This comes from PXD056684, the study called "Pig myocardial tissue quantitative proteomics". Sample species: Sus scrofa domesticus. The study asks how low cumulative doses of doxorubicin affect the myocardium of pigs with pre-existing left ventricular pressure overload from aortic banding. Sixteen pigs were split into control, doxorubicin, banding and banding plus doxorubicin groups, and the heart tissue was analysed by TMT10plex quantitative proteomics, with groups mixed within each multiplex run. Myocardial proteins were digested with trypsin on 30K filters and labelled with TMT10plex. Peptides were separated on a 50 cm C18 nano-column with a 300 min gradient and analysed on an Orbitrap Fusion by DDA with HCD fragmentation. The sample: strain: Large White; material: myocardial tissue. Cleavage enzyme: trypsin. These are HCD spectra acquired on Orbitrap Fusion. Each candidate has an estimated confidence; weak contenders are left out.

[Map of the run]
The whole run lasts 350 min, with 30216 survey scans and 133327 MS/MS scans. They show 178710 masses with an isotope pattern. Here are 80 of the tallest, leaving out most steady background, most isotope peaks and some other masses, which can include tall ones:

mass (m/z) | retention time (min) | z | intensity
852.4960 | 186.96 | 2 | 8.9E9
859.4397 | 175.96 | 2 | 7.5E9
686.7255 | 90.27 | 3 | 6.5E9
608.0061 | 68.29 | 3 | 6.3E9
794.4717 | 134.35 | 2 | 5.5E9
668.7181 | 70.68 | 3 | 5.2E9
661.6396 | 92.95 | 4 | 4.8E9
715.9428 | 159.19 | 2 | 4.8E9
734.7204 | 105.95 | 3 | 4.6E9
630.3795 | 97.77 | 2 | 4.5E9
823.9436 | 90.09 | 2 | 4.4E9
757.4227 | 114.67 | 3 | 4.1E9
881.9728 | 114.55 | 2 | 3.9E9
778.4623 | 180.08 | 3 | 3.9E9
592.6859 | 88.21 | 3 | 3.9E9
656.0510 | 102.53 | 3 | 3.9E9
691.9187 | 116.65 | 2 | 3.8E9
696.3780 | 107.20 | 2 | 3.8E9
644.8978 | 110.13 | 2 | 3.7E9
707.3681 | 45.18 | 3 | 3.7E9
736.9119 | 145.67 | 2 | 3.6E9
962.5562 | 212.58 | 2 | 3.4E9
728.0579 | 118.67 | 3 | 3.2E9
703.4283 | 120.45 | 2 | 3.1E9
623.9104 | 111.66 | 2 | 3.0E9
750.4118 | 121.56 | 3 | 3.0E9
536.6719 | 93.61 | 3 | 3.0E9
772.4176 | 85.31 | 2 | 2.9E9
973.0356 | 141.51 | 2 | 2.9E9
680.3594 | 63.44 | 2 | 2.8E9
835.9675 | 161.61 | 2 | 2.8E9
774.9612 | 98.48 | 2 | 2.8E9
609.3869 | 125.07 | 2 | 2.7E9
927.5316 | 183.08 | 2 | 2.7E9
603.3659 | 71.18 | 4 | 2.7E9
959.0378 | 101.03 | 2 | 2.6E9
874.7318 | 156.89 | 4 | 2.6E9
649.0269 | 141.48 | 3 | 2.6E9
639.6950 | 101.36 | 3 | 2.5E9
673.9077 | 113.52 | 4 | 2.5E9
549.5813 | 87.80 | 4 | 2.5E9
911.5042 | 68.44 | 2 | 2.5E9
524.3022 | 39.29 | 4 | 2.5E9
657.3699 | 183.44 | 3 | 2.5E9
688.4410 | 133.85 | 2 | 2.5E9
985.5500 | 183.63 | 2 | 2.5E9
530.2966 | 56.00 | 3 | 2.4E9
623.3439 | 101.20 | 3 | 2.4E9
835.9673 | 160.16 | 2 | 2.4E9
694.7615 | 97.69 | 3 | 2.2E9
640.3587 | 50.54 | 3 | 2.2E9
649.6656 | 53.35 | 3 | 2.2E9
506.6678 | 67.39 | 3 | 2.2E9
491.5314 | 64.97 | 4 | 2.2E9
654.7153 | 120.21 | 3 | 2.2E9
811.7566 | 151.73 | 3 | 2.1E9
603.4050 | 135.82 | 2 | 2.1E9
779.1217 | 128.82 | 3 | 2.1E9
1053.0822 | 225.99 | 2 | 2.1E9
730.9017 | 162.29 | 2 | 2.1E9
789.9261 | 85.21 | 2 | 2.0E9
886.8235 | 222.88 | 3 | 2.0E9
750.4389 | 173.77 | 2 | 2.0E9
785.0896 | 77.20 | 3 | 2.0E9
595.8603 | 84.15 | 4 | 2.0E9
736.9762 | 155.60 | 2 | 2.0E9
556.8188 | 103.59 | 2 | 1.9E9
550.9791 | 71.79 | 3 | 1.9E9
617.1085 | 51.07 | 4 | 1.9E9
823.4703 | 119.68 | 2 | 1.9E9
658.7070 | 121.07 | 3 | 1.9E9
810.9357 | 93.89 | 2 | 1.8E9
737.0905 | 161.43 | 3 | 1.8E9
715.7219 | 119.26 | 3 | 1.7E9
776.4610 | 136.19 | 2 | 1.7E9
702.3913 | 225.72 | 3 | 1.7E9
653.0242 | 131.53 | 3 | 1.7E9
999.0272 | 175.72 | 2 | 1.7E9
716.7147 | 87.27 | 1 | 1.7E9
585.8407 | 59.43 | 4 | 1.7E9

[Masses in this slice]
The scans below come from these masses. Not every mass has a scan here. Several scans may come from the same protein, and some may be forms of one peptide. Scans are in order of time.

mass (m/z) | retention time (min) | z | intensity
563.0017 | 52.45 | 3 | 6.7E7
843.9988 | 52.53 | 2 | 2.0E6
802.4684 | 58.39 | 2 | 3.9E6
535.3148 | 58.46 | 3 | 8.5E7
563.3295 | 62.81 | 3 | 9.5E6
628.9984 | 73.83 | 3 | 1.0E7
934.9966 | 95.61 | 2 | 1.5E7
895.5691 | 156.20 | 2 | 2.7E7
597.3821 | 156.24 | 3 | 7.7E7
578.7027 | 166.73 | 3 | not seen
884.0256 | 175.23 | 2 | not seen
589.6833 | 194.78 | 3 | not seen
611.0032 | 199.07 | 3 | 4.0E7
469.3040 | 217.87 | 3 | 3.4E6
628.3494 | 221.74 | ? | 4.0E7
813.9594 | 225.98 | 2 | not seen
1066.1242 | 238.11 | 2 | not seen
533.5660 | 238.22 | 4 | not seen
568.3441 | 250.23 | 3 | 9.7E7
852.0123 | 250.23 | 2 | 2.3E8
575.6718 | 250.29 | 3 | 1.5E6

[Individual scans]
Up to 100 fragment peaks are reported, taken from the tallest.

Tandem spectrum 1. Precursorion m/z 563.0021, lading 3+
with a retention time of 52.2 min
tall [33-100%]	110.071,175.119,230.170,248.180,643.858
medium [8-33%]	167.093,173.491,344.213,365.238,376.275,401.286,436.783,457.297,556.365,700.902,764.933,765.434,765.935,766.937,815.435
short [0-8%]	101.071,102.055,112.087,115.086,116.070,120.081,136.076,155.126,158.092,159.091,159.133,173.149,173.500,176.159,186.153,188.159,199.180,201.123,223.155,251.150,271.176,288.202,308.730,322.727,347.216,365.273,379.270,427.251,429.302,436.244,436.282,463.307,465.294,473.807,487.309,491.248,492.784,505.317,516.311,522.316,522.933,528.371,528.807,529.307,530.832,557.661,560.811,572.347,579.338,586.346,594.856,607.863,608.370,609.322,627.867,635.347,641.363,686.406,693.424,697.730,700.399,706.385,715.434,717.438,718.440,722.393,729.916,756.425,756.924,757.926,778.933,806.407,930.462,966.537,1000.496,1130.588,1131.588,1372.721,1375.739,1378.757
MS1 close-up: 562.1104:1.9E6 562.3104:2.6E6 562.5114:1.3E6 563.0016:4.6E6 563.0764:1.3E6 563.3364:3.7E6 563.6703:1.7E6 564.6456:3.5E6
Peak annotations:
y(1) +R 175.119
y(2) +I 288.202
y(3) +L 401.286
y(4) +D 516.311
y(7) +GNQ 815.435
y(8) +D 930.462
y(10)^2 +K(+229.16)L 700.902
b(2)^2 +(+229.16)-GK(+229.16) 322.727
b(3)^2 +L 379.270
b(4)^2 +D 436.783
b(5)^2 +G 465.294
b(6)^2 +N 522.316
b(7)^2 +Q 586.346
b(8)^2 +D 643.858
b(9)^2 +L 700.399
y(1)-NH3 158.092
y(2)-NH3 271.176
b(8)-NH3^2 635.347
immonium Q 101.071
immonium R-NH3 112.087
tag ion 230.170
First choice: (+229.16)-GK(+229.16)LDGNQDLIR, 0.99

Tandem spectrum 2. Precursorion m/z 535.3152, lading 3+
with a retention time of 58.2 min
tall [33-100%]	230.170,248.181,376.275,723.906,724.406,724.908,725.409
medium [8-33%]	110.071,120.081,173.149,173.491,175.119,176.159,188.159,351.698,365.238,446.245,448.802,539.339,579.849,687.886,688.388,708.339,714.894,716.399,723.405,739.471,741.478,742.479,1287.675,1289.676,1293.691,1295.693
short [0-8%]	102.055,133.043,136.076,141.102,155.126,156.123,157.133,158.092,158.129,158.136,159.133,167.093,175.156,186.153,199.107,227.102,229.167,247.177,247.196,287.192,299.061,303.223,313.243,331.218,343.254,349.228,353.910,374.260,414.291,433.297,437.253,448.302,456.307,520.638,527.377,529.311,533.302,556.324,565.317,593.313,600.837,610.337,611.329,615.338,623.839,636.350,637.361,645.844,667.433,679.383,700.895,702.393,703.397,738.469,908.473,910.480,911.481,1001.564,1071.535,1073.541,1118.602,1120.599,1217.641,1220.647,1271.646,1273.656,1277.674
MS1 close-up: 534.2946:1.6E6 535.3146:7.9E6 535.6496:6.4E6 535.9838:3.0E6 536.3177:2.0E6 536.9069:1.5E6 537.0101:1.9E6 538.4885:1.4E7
Peak annotations:
y(1) +K(+229.16) 376.275
y(2) +Y 539.339
y(3)^2 +K(+229.16) 448.802
y(5)^2 +FD 579.849
y(6)^2 +D 637.361
b(1) +(+229.16)-T 331.218
b(2) +D 446.245
b(3) +F 593.313
b(4) +D 708.339
b(5)^2 +K(+229.16) 533.302
a(1) 303.223
a(3) 565.317
precursor-H2O^3 529.311
immonium F 120.081
immonium Y 136.076
tag ion 230.170
First choice: (+229.16)-TDFDK(+229.16)YK(+229.16), 0.99

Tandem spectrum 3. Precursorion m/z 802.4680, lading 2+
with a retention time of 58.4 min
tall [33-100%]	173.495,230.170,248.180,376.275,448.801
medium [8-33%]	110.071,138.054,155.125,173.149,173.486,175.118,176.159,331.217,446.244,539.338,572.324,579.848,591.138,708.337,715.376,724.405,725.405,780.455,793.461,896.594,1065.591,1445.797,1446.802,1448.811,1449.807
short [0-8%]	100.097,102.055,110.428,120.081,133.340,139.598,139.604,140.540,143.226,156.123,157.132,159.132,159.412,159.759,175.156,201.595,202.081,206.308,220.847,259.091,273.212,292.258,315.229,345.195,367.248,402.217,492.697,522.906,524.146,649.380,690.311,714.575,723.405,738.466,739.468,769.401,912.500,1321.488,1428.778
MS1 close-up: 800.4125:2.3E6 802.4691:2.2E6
The same neutral mass as scan 2, at another charge and at about the same time. Shared peaks include that scan's b(1), b(2), b(4), y(1), y(2) and y(5)^2.
Peak annotations:
y(1) +K(+229.16) 376.275
y(2) +Y 539.338
y(3) +K(+229.16) 896.594
y(5)^2 +FD 579.848
b(1) +(+229.16)-T 331.217
b(2) +D 446.244
b(4) +FD 708.337
b(5) +K(+229.16) 1065.591
precursor-H2O^2 793.461
immonium F 120.081
tag ion 230.170
First choice: (+229.16)-TDFDK(+229.16)YK(+229.16), 0.95

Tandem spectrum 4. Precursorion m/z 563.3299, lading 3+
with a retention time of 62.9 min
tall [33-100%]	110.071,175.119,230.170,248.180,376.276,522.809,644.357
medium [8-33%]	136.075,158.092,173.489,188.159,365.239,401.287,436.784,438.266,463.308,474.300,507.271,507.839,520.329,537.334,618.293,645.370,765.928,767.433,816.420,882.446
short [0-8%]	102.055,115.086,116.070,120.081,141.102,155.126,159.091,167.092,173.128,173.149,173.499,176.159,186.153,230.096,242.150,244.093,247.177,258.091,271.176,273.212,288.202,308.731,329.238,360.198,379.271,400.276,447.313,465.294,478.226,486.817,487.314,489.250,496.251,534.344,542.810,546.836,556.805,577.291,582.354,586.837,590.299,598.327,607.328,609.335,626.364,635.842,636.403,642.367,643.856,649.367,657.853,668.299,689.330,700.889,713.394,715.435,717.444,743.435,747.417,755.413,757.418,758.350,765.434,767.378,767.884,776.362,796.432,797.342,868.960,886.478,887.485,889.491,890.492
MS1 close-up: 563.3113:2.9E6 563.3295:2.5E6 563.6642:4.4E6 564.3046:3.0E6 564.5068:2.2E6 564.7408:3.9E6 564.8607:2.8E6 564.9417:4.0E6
Against scan 1, this peptide measures about 0.98 Da heavier. Shared peaks include that scan's b(3)^2, b(4)^2, b(5)^2, y(1), y(2) and y(3). Moved by the same mass, divided by the ion's charge: that scan's b(6)^2 to 522.809, b(7)^2 to 586.837, b(9)^2 to 700.889, y(7) to 816.420.
Peak annotations:
y(1) +R 175.119
y(2) +I 288.202
y(3) +L 401.287
y(7) 816.420
b(3)^2 +(+229.16)-GK(+229.16)L 379.271
b(4)^2 +D 436.784
b(5)^2 +G 465.294
b(6)^2 +N(+0.98) 522.809
b(7)^2 +Q 586.837
b(9)^2 +DL 700.889
y(1)-NH3 158.092
y(2)-NH3 271.176
y(5)-H2O 626.364
b(8)-NH3^2 635.842
tag ion 230.170
First choice: (+229.16)-GK(+229.16)LDGN(+0.98)QDLIR, 0.98

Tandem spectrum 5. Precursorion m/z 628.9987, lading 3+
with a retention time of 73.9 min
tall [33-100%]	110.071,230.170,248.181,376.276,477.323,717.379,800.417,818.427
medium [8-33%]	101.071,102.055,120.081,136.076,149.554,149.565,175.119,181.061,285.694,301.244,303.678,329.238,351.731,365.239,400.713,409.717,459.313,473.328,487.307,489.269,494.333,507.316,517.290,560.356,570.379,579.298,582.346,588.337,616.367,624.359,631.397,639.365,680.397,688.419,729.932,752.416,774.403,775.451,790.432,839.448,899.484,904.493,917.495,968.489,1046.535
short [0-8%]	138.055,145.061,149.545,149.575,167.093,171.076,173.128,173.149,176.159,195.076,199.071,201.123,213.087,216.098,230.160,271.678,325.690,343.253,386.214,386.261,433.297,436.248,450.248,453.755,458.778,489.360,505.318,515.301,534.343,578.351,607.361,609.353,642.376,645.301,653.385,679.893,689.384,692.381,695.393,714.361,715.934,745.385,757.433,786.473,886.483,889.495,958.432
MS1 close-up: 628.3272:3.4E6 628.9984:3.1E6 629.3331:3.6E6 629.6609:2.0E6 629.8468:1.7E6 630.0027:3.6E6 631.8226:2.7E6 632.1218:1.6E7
Peak annotations:
y(1) +K(+229.16) 376.276
y(2) +T 477.323
y(3) +M(+15.99) 624.359
y(4) +A 695.393
y(5) +G 752.416
y(6) +S 839.448
y(7) +E 968.489
b(1) +(+229.16)-V 329.238
b(2) +C(+57.02) 489.269
b(3) +V 588.337
b(4) +E 717.379
b(5) +T 818.427
b(6) +V 917.495
b(7) +E 1046.535
y(2)-H2O 459.313
y(2)-H2O^2 230.160
y(3)-CH4SO 560.356
y(3)-H2O^2 303.678
y(4)-CH4SO 631.397
y(5)-CH4SO 688.419
y(6)-CH4SO 775.451
y(7)-CH4SO 904.493
b(5)-H2O 800.417
b(6)-H2O 899.484
a(1) 301.244
a(4) 689.384
a(5) 790.432
a(6) 889.495
internal SGA 216.098
immonium E 102.055
tag ion 230.170
First choice: (+229.16)-VC(+57.02)VETVESGAM(+15.99)TK(+229.16), 0.99

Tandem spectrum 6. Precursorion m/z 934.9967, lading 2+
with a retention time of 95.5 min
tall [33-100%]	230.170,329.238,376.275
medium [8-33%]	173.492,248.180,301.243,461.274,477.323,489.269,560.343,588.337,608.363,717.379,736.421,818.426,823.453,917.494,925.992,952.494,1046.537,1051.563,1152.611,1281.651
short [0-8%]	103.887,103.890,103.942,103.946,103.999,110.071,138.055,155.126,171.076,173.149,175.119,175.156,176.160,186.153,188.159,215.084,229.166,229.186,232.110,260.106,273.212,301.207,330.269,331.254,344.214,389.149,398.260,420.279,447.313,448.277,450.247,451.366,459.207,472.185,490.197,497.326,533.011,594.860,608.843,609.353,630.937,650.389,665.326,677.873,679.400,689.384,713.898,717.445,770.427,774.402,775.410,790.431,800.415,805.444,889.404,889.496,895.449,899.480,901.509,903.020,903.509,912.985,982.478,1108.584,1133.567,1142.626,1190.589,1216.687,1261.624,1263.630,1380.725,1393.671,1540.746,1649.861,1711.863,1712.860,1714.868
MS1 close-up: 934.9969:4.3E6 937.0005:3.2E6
Against scan 5, the neutral mass is about 16.00 Da lighter. Shared peaks include that scan's b(2), b(3), b(4), b(5), b(6), b(7), y(1) and y(2). Moved by the same mass: that scan's y(3) to 608.363, y(4) to 679.400, y(5) to 736.421, y(6) to 823.453, y(7) to 952.494.
Peak annotations:
y(1) +K(+229.16) 376.275
y(2) +T 477.323
y(3) +M 608.363
y(4) +A 679.400
y(5) +G 736.421
y(6) +S 823.453
y(7) +E 952.494
y(8) +V 1051.563
y(9) +T 1152.611
y(10) +E 1281.651
y(11) +V 1380.725
y(12) +C(+57.02) 1540.746
b(1) +(+229.16)-V 329.238
b(2) +C(+57.02) 489.269
b(3) +V 588.337
b(4) +E 717.379
b(5) +T 818.426
b(6) +V 917.494
b(7) +E 1046.537
b(8) +S 1133.567
b(9) +G 1190.589
b(10) +A 1261.624
y(6)-H2O 805.444
b(5)-H2O 800.415
b(6)-H2O 899.480
a(1) 301.243
a(2) 461.274
a(3) 560.343
a(4) 689.384
a(5) 790.431
a(6) 889.496
precursor-H2O^2 925.992
internal C(+57.02)V-CO 232.110
internal C(+57.02)V 260.106
internal C(+57.02)VE 389.149
internal ETVE 459.207
internal C(+57.02)VET 490.197
tag ion 230.170
First choice: (+229.16)-VC(+57.02)VETVESGAMTK(+229.16), 0.99

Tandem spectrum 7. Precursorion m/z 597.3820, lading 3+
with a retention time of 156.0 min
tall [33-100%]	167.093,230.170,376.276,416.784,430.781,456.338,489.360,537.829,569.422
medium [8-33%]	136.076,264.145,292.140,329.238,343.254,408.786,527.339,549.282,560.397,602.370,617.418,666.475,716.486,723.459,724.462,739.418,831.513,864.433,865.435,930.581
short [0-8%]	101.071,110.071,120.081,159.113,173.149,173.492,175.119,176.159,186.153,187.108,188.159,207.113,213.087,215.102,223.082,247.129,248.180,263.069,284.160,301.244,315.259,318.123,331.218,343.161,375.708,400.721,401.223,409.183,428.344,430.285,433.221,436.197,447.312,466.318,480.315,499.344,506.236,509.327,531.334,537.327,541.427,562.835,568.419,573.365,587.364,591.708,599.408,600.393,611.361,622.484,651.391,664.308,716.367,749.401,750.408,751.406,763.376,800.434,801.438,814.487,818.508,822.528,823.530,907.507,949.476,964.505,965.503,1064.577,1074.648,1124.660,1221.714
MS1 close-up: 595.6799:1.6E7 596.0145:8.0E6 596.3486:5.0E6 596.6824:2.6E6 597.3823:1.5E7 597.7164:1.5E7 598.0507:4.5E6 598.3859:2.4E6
Peak annotations:
y(1) +K(+229.16) 376.276
y(2) +L 489.360
y(3) +Q 617.418
y(4) +V 716.486
y(5) +D 831.513
y(6) +V 930.581
y(7) +H(+57.02) 1124.660
y(7)^2 562.835
y(8) +P 1221.714
y(8)^2 611.361
b(1) +(+229.16)-L 343.254
b(2) +I 456.338
b(3) +L 569.422
b(4) +P 666.475
b(5)^2 +H(+57.02) 430.781
b(6)^2 +V 480.315
b(7) +D 1074.648
b(7)^2 537.829
b(8)^2 +V 587.364
b(9)^2 +Q 651.391
y(3)-H2O 599.408
y(3)-NH3 600.393
y(5)-NH3 814.487
a(1) 315.259
a(2) 428.344
a(3) 541.427
precursor-NH3^3 591.708
internal VD-CO 187.108
internal VD 215.102
internal PH(+57.02)-CO 264.145
internal PH(+57.02) 292.140
internal DVQ 343.161
internal H(+57.02)VD 409.183
internal PH(+57.02)VD 506.236
immonium Q 101.071
immonium H 110.071
tag ion 230.170
First choice: (+229.16)-LILPH(+57.02)VDVQLK(+229.16), 0.90

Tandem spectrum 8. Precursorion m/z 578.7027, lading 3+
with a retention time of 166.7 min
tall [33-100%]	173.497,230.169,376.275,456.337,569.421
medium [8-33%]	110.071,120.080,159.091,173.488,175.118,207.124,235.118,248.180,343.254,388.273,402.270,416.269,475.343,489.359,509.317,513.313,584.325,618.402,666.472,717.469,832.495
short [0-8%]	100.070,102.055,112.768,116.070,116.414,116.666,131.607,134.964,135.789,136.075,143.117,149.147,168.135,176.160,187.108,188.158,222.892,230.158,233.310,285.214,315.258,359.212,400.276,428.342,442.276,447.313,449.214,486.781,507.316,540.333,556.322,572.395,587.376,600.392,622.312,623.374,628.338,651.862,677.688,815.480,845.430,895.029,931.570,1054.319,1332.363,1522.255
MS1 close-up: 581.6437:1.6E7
Against scan 7, this peptide measures about 56.04 Da lighter. The peaks in common include that scan's b(1), b(2), b(3), b(4), y(1) and y(2). Moved by the same mass, divided by the ion's charge: scan 7's b(9)^2 to 623.374.
Peak annotations:
y(1) +K(+229.16) 376.275
y(2) +L 489.359
y(3) +Q(+0.98) 618.402
y(4) +V 717.469
y(5) +D 832.495
y(6) +V 931.570
b(1) +(+229.16)-L 343.254
b(2) +I 456.337
b(3) +L 569.421
b(4) +P 666.472
b(5)^2 +H 402.270
b(7)^2 +VD 509.317
b(9)^2 +VQ(+0.98) 623.374
y(3)-H2O 600.392
a(1) 315.258
a(2) 428.342
internal PH-CO 207.124
internal PH 235.118
internal PHVD 449.214
immonium H 110.071
tag ion 230.169
First choice: (+229.16)-LILPHVDVQ(+0.98)LK(+229.16), 0.99

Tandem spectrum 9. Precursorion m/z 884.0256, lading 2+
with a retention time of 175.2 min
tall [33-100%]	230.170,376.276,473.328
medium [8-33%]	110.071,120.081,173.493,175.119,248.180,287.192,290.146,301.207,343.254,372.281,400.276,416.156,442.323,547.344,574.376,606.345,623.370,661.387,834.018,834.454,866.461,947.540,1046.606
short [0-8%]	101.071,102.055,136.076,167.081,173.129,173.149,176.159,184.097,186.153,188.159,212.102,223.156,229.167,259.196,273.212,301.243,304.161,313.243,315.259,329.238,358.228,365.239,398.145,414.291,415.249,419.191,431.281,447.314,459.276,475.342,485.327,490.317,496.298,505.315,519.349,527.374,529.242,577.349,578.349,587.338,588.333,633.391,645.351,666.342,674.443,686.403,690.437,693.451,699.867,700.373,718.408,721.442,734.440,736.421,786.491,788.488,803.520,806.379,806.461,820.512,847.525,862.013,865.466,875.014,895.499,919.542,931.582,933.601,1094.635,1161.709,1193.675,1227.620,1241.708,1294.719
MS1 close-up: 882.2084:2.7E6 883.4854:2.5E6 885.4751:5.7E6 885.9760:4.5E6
Peak annotations:
y(1) +K(+229.16) 376.276
y(2) +P 473.328
y(3) +T 574.376
y(4) +F 721.442
y(5) +V 820.512
y(6) +I 933.601
y(7) +K(+100.02) 1161.709
b(1) +(+229.16)-A 301.207
b(2) +G 358.228
b(3) +T 459.276
b(4) +F 606.345
b(5) +K(+100.02) 834.454
b(6) +I 947.540
b(7) +V 1046.606
b(8) +F 1193.675
b(9) +T 1294.719
b(4)-H2O 588.333
a(1) 273.212
a(3) 431.281
a(4) 578.349
a(5) 806.461
a(6) 919.542
precursor-H2O^2 875.014
immonium F 120.081
tag ion 230.170
First choice: (+229.16)-AGTFK(+100.02)IVFTPK(+229.16), 0.90

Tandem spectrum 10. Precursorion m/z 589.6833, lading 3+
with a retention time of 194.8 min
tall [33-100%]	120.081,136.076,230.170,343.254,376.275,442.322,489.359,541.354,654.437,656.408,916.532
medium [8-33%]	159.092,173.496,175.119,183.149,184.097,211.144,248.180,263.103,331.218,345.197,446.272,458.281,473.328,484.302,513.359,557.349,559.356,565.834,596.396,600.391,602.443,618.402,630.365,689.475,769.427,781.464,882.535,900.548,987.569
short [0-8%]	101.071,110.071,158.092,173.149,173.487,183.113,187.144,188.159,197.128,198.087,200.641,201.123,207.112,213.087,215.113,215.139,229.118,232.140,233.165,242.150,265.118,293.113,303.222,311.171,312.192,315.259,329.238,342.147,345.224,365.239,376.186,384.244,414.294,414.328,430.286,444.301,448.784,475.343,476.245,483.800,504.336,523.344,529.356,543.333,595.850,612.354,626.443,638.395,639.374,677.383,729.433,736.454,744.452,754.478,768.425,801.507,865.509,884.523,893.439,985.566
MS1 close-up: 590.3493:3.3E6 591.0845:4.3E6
Peak annotations:
y(1) +R 175.119
y(2) +G 232.140
y(3) +I 345.224
y(4) +T 446.272
y(5) +I 559.356
y(6) +P 656.408
y(7) +K(+100.02) 884.523
y(8) +T 985.566
b(1) +(+229.16)-L 343.254
b(2) +V 442.322
b(4) +PG 596.396
y(1)-NH3 158.092
y(2)-NH3 215.113
y(6)-H2O 638.395
b(6)-H2O 865.509
a(1) 315.259
a(2) 414.328
internal PIT 312.192
immonium W 159.092
tag ion 230.170
First choice: (+229.16)-LVPGWTK(+100.02)PITIGR, 0.90

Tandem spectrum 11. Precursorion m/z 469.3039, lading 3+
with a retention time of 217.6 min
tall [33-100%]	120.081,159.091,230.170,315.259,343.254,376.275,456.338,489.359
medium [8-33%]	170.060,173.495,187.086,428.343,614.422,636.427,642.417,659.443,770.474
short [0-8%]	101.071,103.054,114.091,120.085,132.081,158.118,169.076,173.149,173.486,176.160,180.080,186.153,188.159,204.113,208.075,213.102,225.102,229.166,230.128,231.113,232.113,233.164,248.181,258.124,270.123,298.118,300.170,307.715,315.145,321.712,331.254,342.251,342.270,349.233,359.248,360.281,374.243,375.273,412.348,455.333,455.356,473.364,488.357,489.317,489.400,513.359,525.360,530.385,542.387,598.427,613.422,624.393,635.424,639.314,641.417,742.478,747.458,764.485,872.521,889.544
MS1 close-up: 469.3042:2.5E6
Peak annotations:
y(1) +K(+229.16) 376.275
y(2) +I 489.359
y(3) +F 636.427
y(4) +Q 764.485
b(1) +(+229.16)-I 343.254
b(2) +I 456.338
b(3) +W 642.417
b(4) +Q 770.474
y(1)-NH3 359.248
y(4)-NH3 747.458
a(1) 315.259
a(2) 428.343
a(3) 614.422
a(4) 742.478
internal IW 300.170
internal WQ 315.145
immonium Q 101.071
immonium F 120.081
immonium W 159.091
tag ion 230.170
First choice: (+229.16)-IIWQFIK(+229.16), 0.99

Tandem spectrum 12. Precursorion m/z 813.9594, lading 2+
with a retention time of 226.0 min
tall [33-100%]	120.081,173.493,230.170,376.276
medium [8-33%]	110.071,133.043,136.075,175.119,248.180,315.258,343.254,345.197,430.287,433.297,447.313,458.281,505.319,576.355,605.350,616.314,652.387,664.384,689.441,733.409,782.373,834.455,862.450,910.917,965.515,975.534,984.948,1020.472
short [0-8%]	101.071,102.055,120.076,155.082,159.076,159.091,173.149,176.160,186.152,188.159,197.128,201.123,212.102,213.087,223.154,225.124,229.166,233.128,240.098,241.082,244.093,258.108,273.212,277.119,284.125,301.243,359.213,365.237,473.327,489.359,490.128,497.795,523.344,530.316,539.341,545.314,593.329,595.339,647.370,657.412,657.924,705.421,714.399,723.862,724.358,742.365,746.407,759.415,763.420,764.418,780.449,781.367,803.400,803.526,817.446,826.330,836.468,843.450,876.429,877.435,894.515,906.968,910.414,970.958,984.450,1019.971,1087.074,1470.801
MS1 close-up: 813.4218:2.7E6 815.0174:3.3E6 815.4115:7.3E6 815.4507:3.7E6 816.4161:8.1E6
Peak annotations:
y(1) +K(+229.16) 376.276
y(2) +E 505.319
y(3) +F 652.387
y(5) +EI 894.515
b(1) +(+229.16)-D 345.197
b(2) +I 458.281
b(3) +F 605.350
b(4) +Q 733.409
b(5) +E 862.450
b(6) +I 975.534
a(2) 430.287
a(5) 834.455
immonium Q 101.071
immonium E 102.055
immonium F 120.081
tag ion 230.170
First choice: (+229.16)-DIFQEIFEK(+229.16), 0.99

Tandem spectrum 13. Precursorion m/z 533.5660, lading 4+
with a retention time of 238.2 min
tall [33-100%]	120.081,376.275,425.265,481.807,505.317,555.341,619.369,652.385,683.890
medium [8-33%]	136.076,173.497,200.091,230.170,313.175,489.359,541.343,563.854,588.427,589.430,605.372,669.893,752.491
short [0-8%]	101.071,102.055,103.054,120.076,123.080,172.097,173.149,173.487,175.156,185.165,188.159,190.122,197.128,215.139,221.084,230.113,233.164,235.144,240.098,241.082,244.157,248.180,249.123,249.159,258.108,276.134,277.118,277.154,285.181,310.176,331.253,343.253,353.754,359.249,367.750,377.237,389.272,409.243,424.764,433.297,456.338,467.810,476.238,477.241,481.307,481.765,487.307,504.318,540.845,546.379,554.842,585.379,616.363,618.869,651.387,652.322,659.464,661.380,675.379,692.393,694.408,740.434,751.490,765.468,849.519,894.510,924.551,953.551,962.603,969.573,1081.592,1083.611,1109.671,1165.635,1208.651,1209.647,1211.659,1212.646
Compared with scan 12, this peptide measures about 504.33 Da heavier. Shared peaks include scan 12's y(1), y(2), y(3) and y(5). Moved by the same mass: that scan's b(1) to 849.519 (b(3) here), b(2) to 962.603 (b(4) here), b(3) to 1109.671 (b(5) here).
Peak annotations:
y(1) +K(+229.16) 376.275
y(2) +E 505.317
y(3) +F 652.385
y(4) +I 765.468
y(5) +E 894.510
b(1) +(+229.16)-F 377.237
b(2)^2 +K(+229.16) 367.750
b(3) +D 849.519
b(3)^2 425.265
b(4) +I 962.603
b(4)^2 481.807
b(5) +F 1109.671
b(5)^2 555.341
b(6)^2 +Q 619.369
b(7)^2 +E 683.890
b(8)^2 +I 740.434
y(1)-NH3 359.249
y(2)-H2O 487.307
y(2)-H2O^2 244.157
b(7)-NH3^2 675.379
internal QE-CO 230.113
internal QE-H2O 240.098
internal FE-CO 249.123
internal QE 258.108
internal FQ 276.134
internal FE 277.118
immonium Q 101.071
immonium E 102.055
immonium F 120.081
tag ion 230.170
First choice: (+229.16)-FK(+229.16)DIFQEIFEK(+229.16), 0.99

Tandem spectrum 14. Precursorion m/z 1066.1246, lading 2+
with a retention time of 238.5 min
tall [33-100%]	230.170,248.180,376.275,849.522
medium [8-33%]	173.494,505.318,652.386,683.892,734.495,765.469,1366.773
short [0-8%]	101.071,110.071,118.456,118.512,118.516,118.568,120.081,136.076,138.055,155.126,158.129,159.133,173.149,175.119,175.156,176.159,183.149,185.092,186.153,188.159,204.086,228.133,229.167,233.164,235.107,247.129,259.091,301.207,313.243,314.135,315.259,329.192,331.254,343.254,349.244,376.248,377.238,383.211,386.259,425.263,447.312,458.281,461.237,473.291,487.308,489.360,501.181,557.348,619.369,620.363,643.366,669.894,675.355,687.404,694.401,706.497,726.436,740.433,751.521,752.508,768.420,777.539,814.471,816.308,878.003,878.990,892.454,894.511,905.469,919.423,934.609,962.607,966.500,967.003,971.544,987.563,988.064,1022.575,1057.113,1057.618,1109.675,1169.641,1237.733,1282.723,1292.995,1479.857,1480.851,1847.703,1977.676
Same neutral mass as scan 13, in a different charge state and at about the same time. The peaks in common include scan 13's b(6)^2, b(7)^2, b(8)^2, y(1), y(2), y(3), y(4) and y(5).
Peak annotations:
y(1) +K(+229.16) 376.275
y(2) +E 505.318
y(3) +F 652.386
y(4) +I 765.469
y(5) +E 894.511
y(6) +Q 1022.575
y(7) +F 1169.641
y(8) +I 1282.723
y(10)^2 +K(+229.16)D 878.003
b(1) +(+229.16)-F 377.238
b(2) +K(+229.16) 734.495
b(3) +D 849.522
b(4) +I 962.607
b(5) +F 1109.675
b(6) +Q 1237.733
b(6)^2 619.369
b(7) +E 1366.773
b(7)^2 683.892
b(8) +I 1479.857
b(8)^2 740.433
y(2)-H2O 487.308
a(1) 349.244
a(2) 706.497
a(4) 934.609
precursor-H2O^2 1057.113
precursor-NH3^2 1057.618
immonium Q 101.071
immonium F 120.081
tag ion 230.170
b(8) M+1 1480.851
First choice: (+229.16)-FK(+229.16)DIFQEIFEK(+229.16), 0.99

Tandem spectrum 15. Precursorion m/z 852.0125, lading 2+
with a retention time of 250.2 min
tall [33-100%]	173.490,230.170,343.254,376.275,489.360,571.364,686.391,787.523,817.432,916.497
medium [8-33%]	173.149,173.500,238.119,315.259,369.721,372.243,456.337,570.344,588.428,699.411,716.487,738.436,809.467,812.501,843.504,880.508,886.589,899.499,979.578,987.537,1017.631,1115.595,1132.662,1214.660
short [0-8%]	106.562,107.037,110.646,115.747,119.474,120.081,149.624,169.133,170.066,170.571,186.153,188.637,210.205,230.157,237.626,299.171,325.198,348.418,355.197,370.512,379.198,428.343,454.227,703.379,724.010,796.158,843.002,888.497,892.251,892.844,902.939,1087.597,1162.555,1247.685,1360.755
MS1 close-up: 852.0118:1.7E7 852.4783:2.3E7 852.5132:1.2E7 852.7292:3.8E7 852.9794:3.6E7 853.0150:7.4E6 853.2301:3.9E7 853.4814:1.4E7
Peak annotations:
y(1) +K(+229.16) 376.275
y(2) +L 489.360
y(3) +V 588.428
y(4) +Q 716.487
y(5) +A 787.523
y(6) +V 886.589
y(7) +M 1017.631
y(8) +D 1132.662
y(9) +D 1247.685
b(1) +(+229.16)-L 343.254
b(2) +I 456.337
b(3) +D 571.364
b(4) +D 686.391
b(5) +M 817.432
b(6) +V 916.497
b(7) +A 987.537
b(8) +Q 1115.595
b(9) +V 1214.660
a(1) 315.259
a(2) 428.343
a(8) 1087.597
precursor-H2O^2 843.002
precursor-NH3^2 843.504
internal VAQ 299.171
tag ion 230.170
First choice: (+229.16)-LIDDMVAQVLK(+229.16), 0.99
Probably co-isolated: (+229.16)-AAPTPAAAVPPPSPGVAPVPTGVFTDIPISNIR/4 at m/z 852.48, with b(2) 372.243, b(4) 570.344, y(6) 699.411, b(6) 738.436, b(7) 809.467, y(7) 812.501, b(8) 880.508, b(9) 979.578

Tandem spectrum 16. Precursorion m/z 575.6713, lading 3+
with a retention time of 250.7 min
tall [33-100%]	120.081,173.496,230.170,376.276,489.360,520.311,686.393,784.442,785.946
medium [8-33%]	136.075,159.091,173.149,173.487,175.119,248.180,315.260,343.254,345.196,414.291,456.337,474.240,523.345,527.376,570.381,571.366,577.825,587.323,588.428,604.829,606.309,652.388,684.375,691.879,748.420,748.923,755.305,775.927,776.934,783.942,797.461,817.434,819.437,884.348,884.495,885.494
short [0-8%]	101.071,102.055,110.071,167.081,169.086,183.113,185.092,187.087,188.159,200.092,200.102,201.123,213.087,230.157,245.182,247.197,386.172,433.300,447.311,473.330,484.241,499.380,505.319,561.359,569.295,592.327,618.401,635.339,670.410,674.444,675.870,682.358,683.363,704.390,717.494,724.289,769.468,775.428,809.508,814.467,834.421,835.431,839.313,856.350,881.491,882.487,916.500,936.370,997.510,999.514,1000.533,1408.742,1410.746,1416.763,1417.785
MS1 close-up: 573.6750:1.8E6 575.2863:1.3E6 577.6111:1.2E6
Peak annotations: no ion series assigned
First choice: unassigned

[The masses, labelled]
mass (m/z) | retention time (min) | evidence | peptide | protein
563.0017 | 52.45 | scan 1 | (+229.16)-GK(+229.16)LDGNQDLIR | IDH2
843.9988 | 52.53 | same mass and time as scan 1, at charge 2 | (+229.16)-GK(+229.16)LDGNQDLIR | IDH2
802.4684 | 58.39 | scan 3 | (+229.16)-TDFDK(+229.16)YK(+229.16) | IDH2
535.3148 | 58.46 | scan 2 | (+229.16)-TDFDK(+229.16)YK(+229.16) | IDH2
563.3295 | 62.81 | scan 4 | (+229.16)-GK(+229.16)LDGN(+0.98)QDLIR | IDH2
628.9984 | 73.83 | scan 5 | (+229.16)-VC(+57.02)VETVESGAM(+15.99)TK(+229.16) | IDH2
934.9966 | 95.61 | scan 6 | (+229.16)-VC(+57.02)VETVESGAMTK(+229.16) | IDH2
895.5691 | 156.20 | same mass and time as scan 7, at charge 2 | (+229.16)-LILPH(+57.02)VDVQLK(+229.16) | IDH2
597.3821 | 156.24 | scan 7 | (+229.16)-LILPH(+57.02)VDVQLK(+229.16) | IDH2
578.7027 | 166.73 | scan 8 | (+229.16)-LILPHVDVQ(+0.98)LK(+229.16) | IDH2
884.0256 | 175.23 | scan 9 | (+229.16)-AGTFK(+100.02)IVFTPK(+229.16) | IDH2
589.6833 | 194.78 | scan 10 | (+229.16)-LVPGWTK(+100.02)PITIGR | IDH2
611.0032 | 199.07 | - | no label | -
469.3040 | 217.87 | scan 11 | (+229.16)-IIWQFIK(+229.16) | IDH2
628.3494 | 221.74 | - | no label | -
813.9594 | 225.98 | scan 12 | (+229.16)-DIFQEIFEK(+229.16) | IDH2
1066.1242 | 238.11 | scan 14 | (+229.16)-FK(+229.16)DIFQEIFEK(+229.16) | IDH2
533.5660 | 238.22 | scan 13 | (+229.16)-FK(+229.16)DIFQEIFEK(+229.16) | IDH2
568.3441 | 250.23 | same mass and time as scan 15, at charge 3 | (+229.16)-LIDDMVAQVLK(+229.16) | IDH2
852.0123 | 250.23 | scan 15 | (+229.16)-LIDDMVAQVLK(+229.16) | IDH2
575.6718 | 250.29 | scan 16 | no label | -

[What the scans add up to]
- Scans 1, 2, 3, 4, 5, 6, 7, 8, 9, 10, 11, 12, 13, 14 and 15: 10 peptides of Isocitrate dehydrogenase [NADP], mitochondrial (IDH2, P33198). These scans cover residues 30-36, 39-49, 129-141, 158-168, 231-241, 245-251, 258-268, 352-362 and 370-382 of its 421 residues.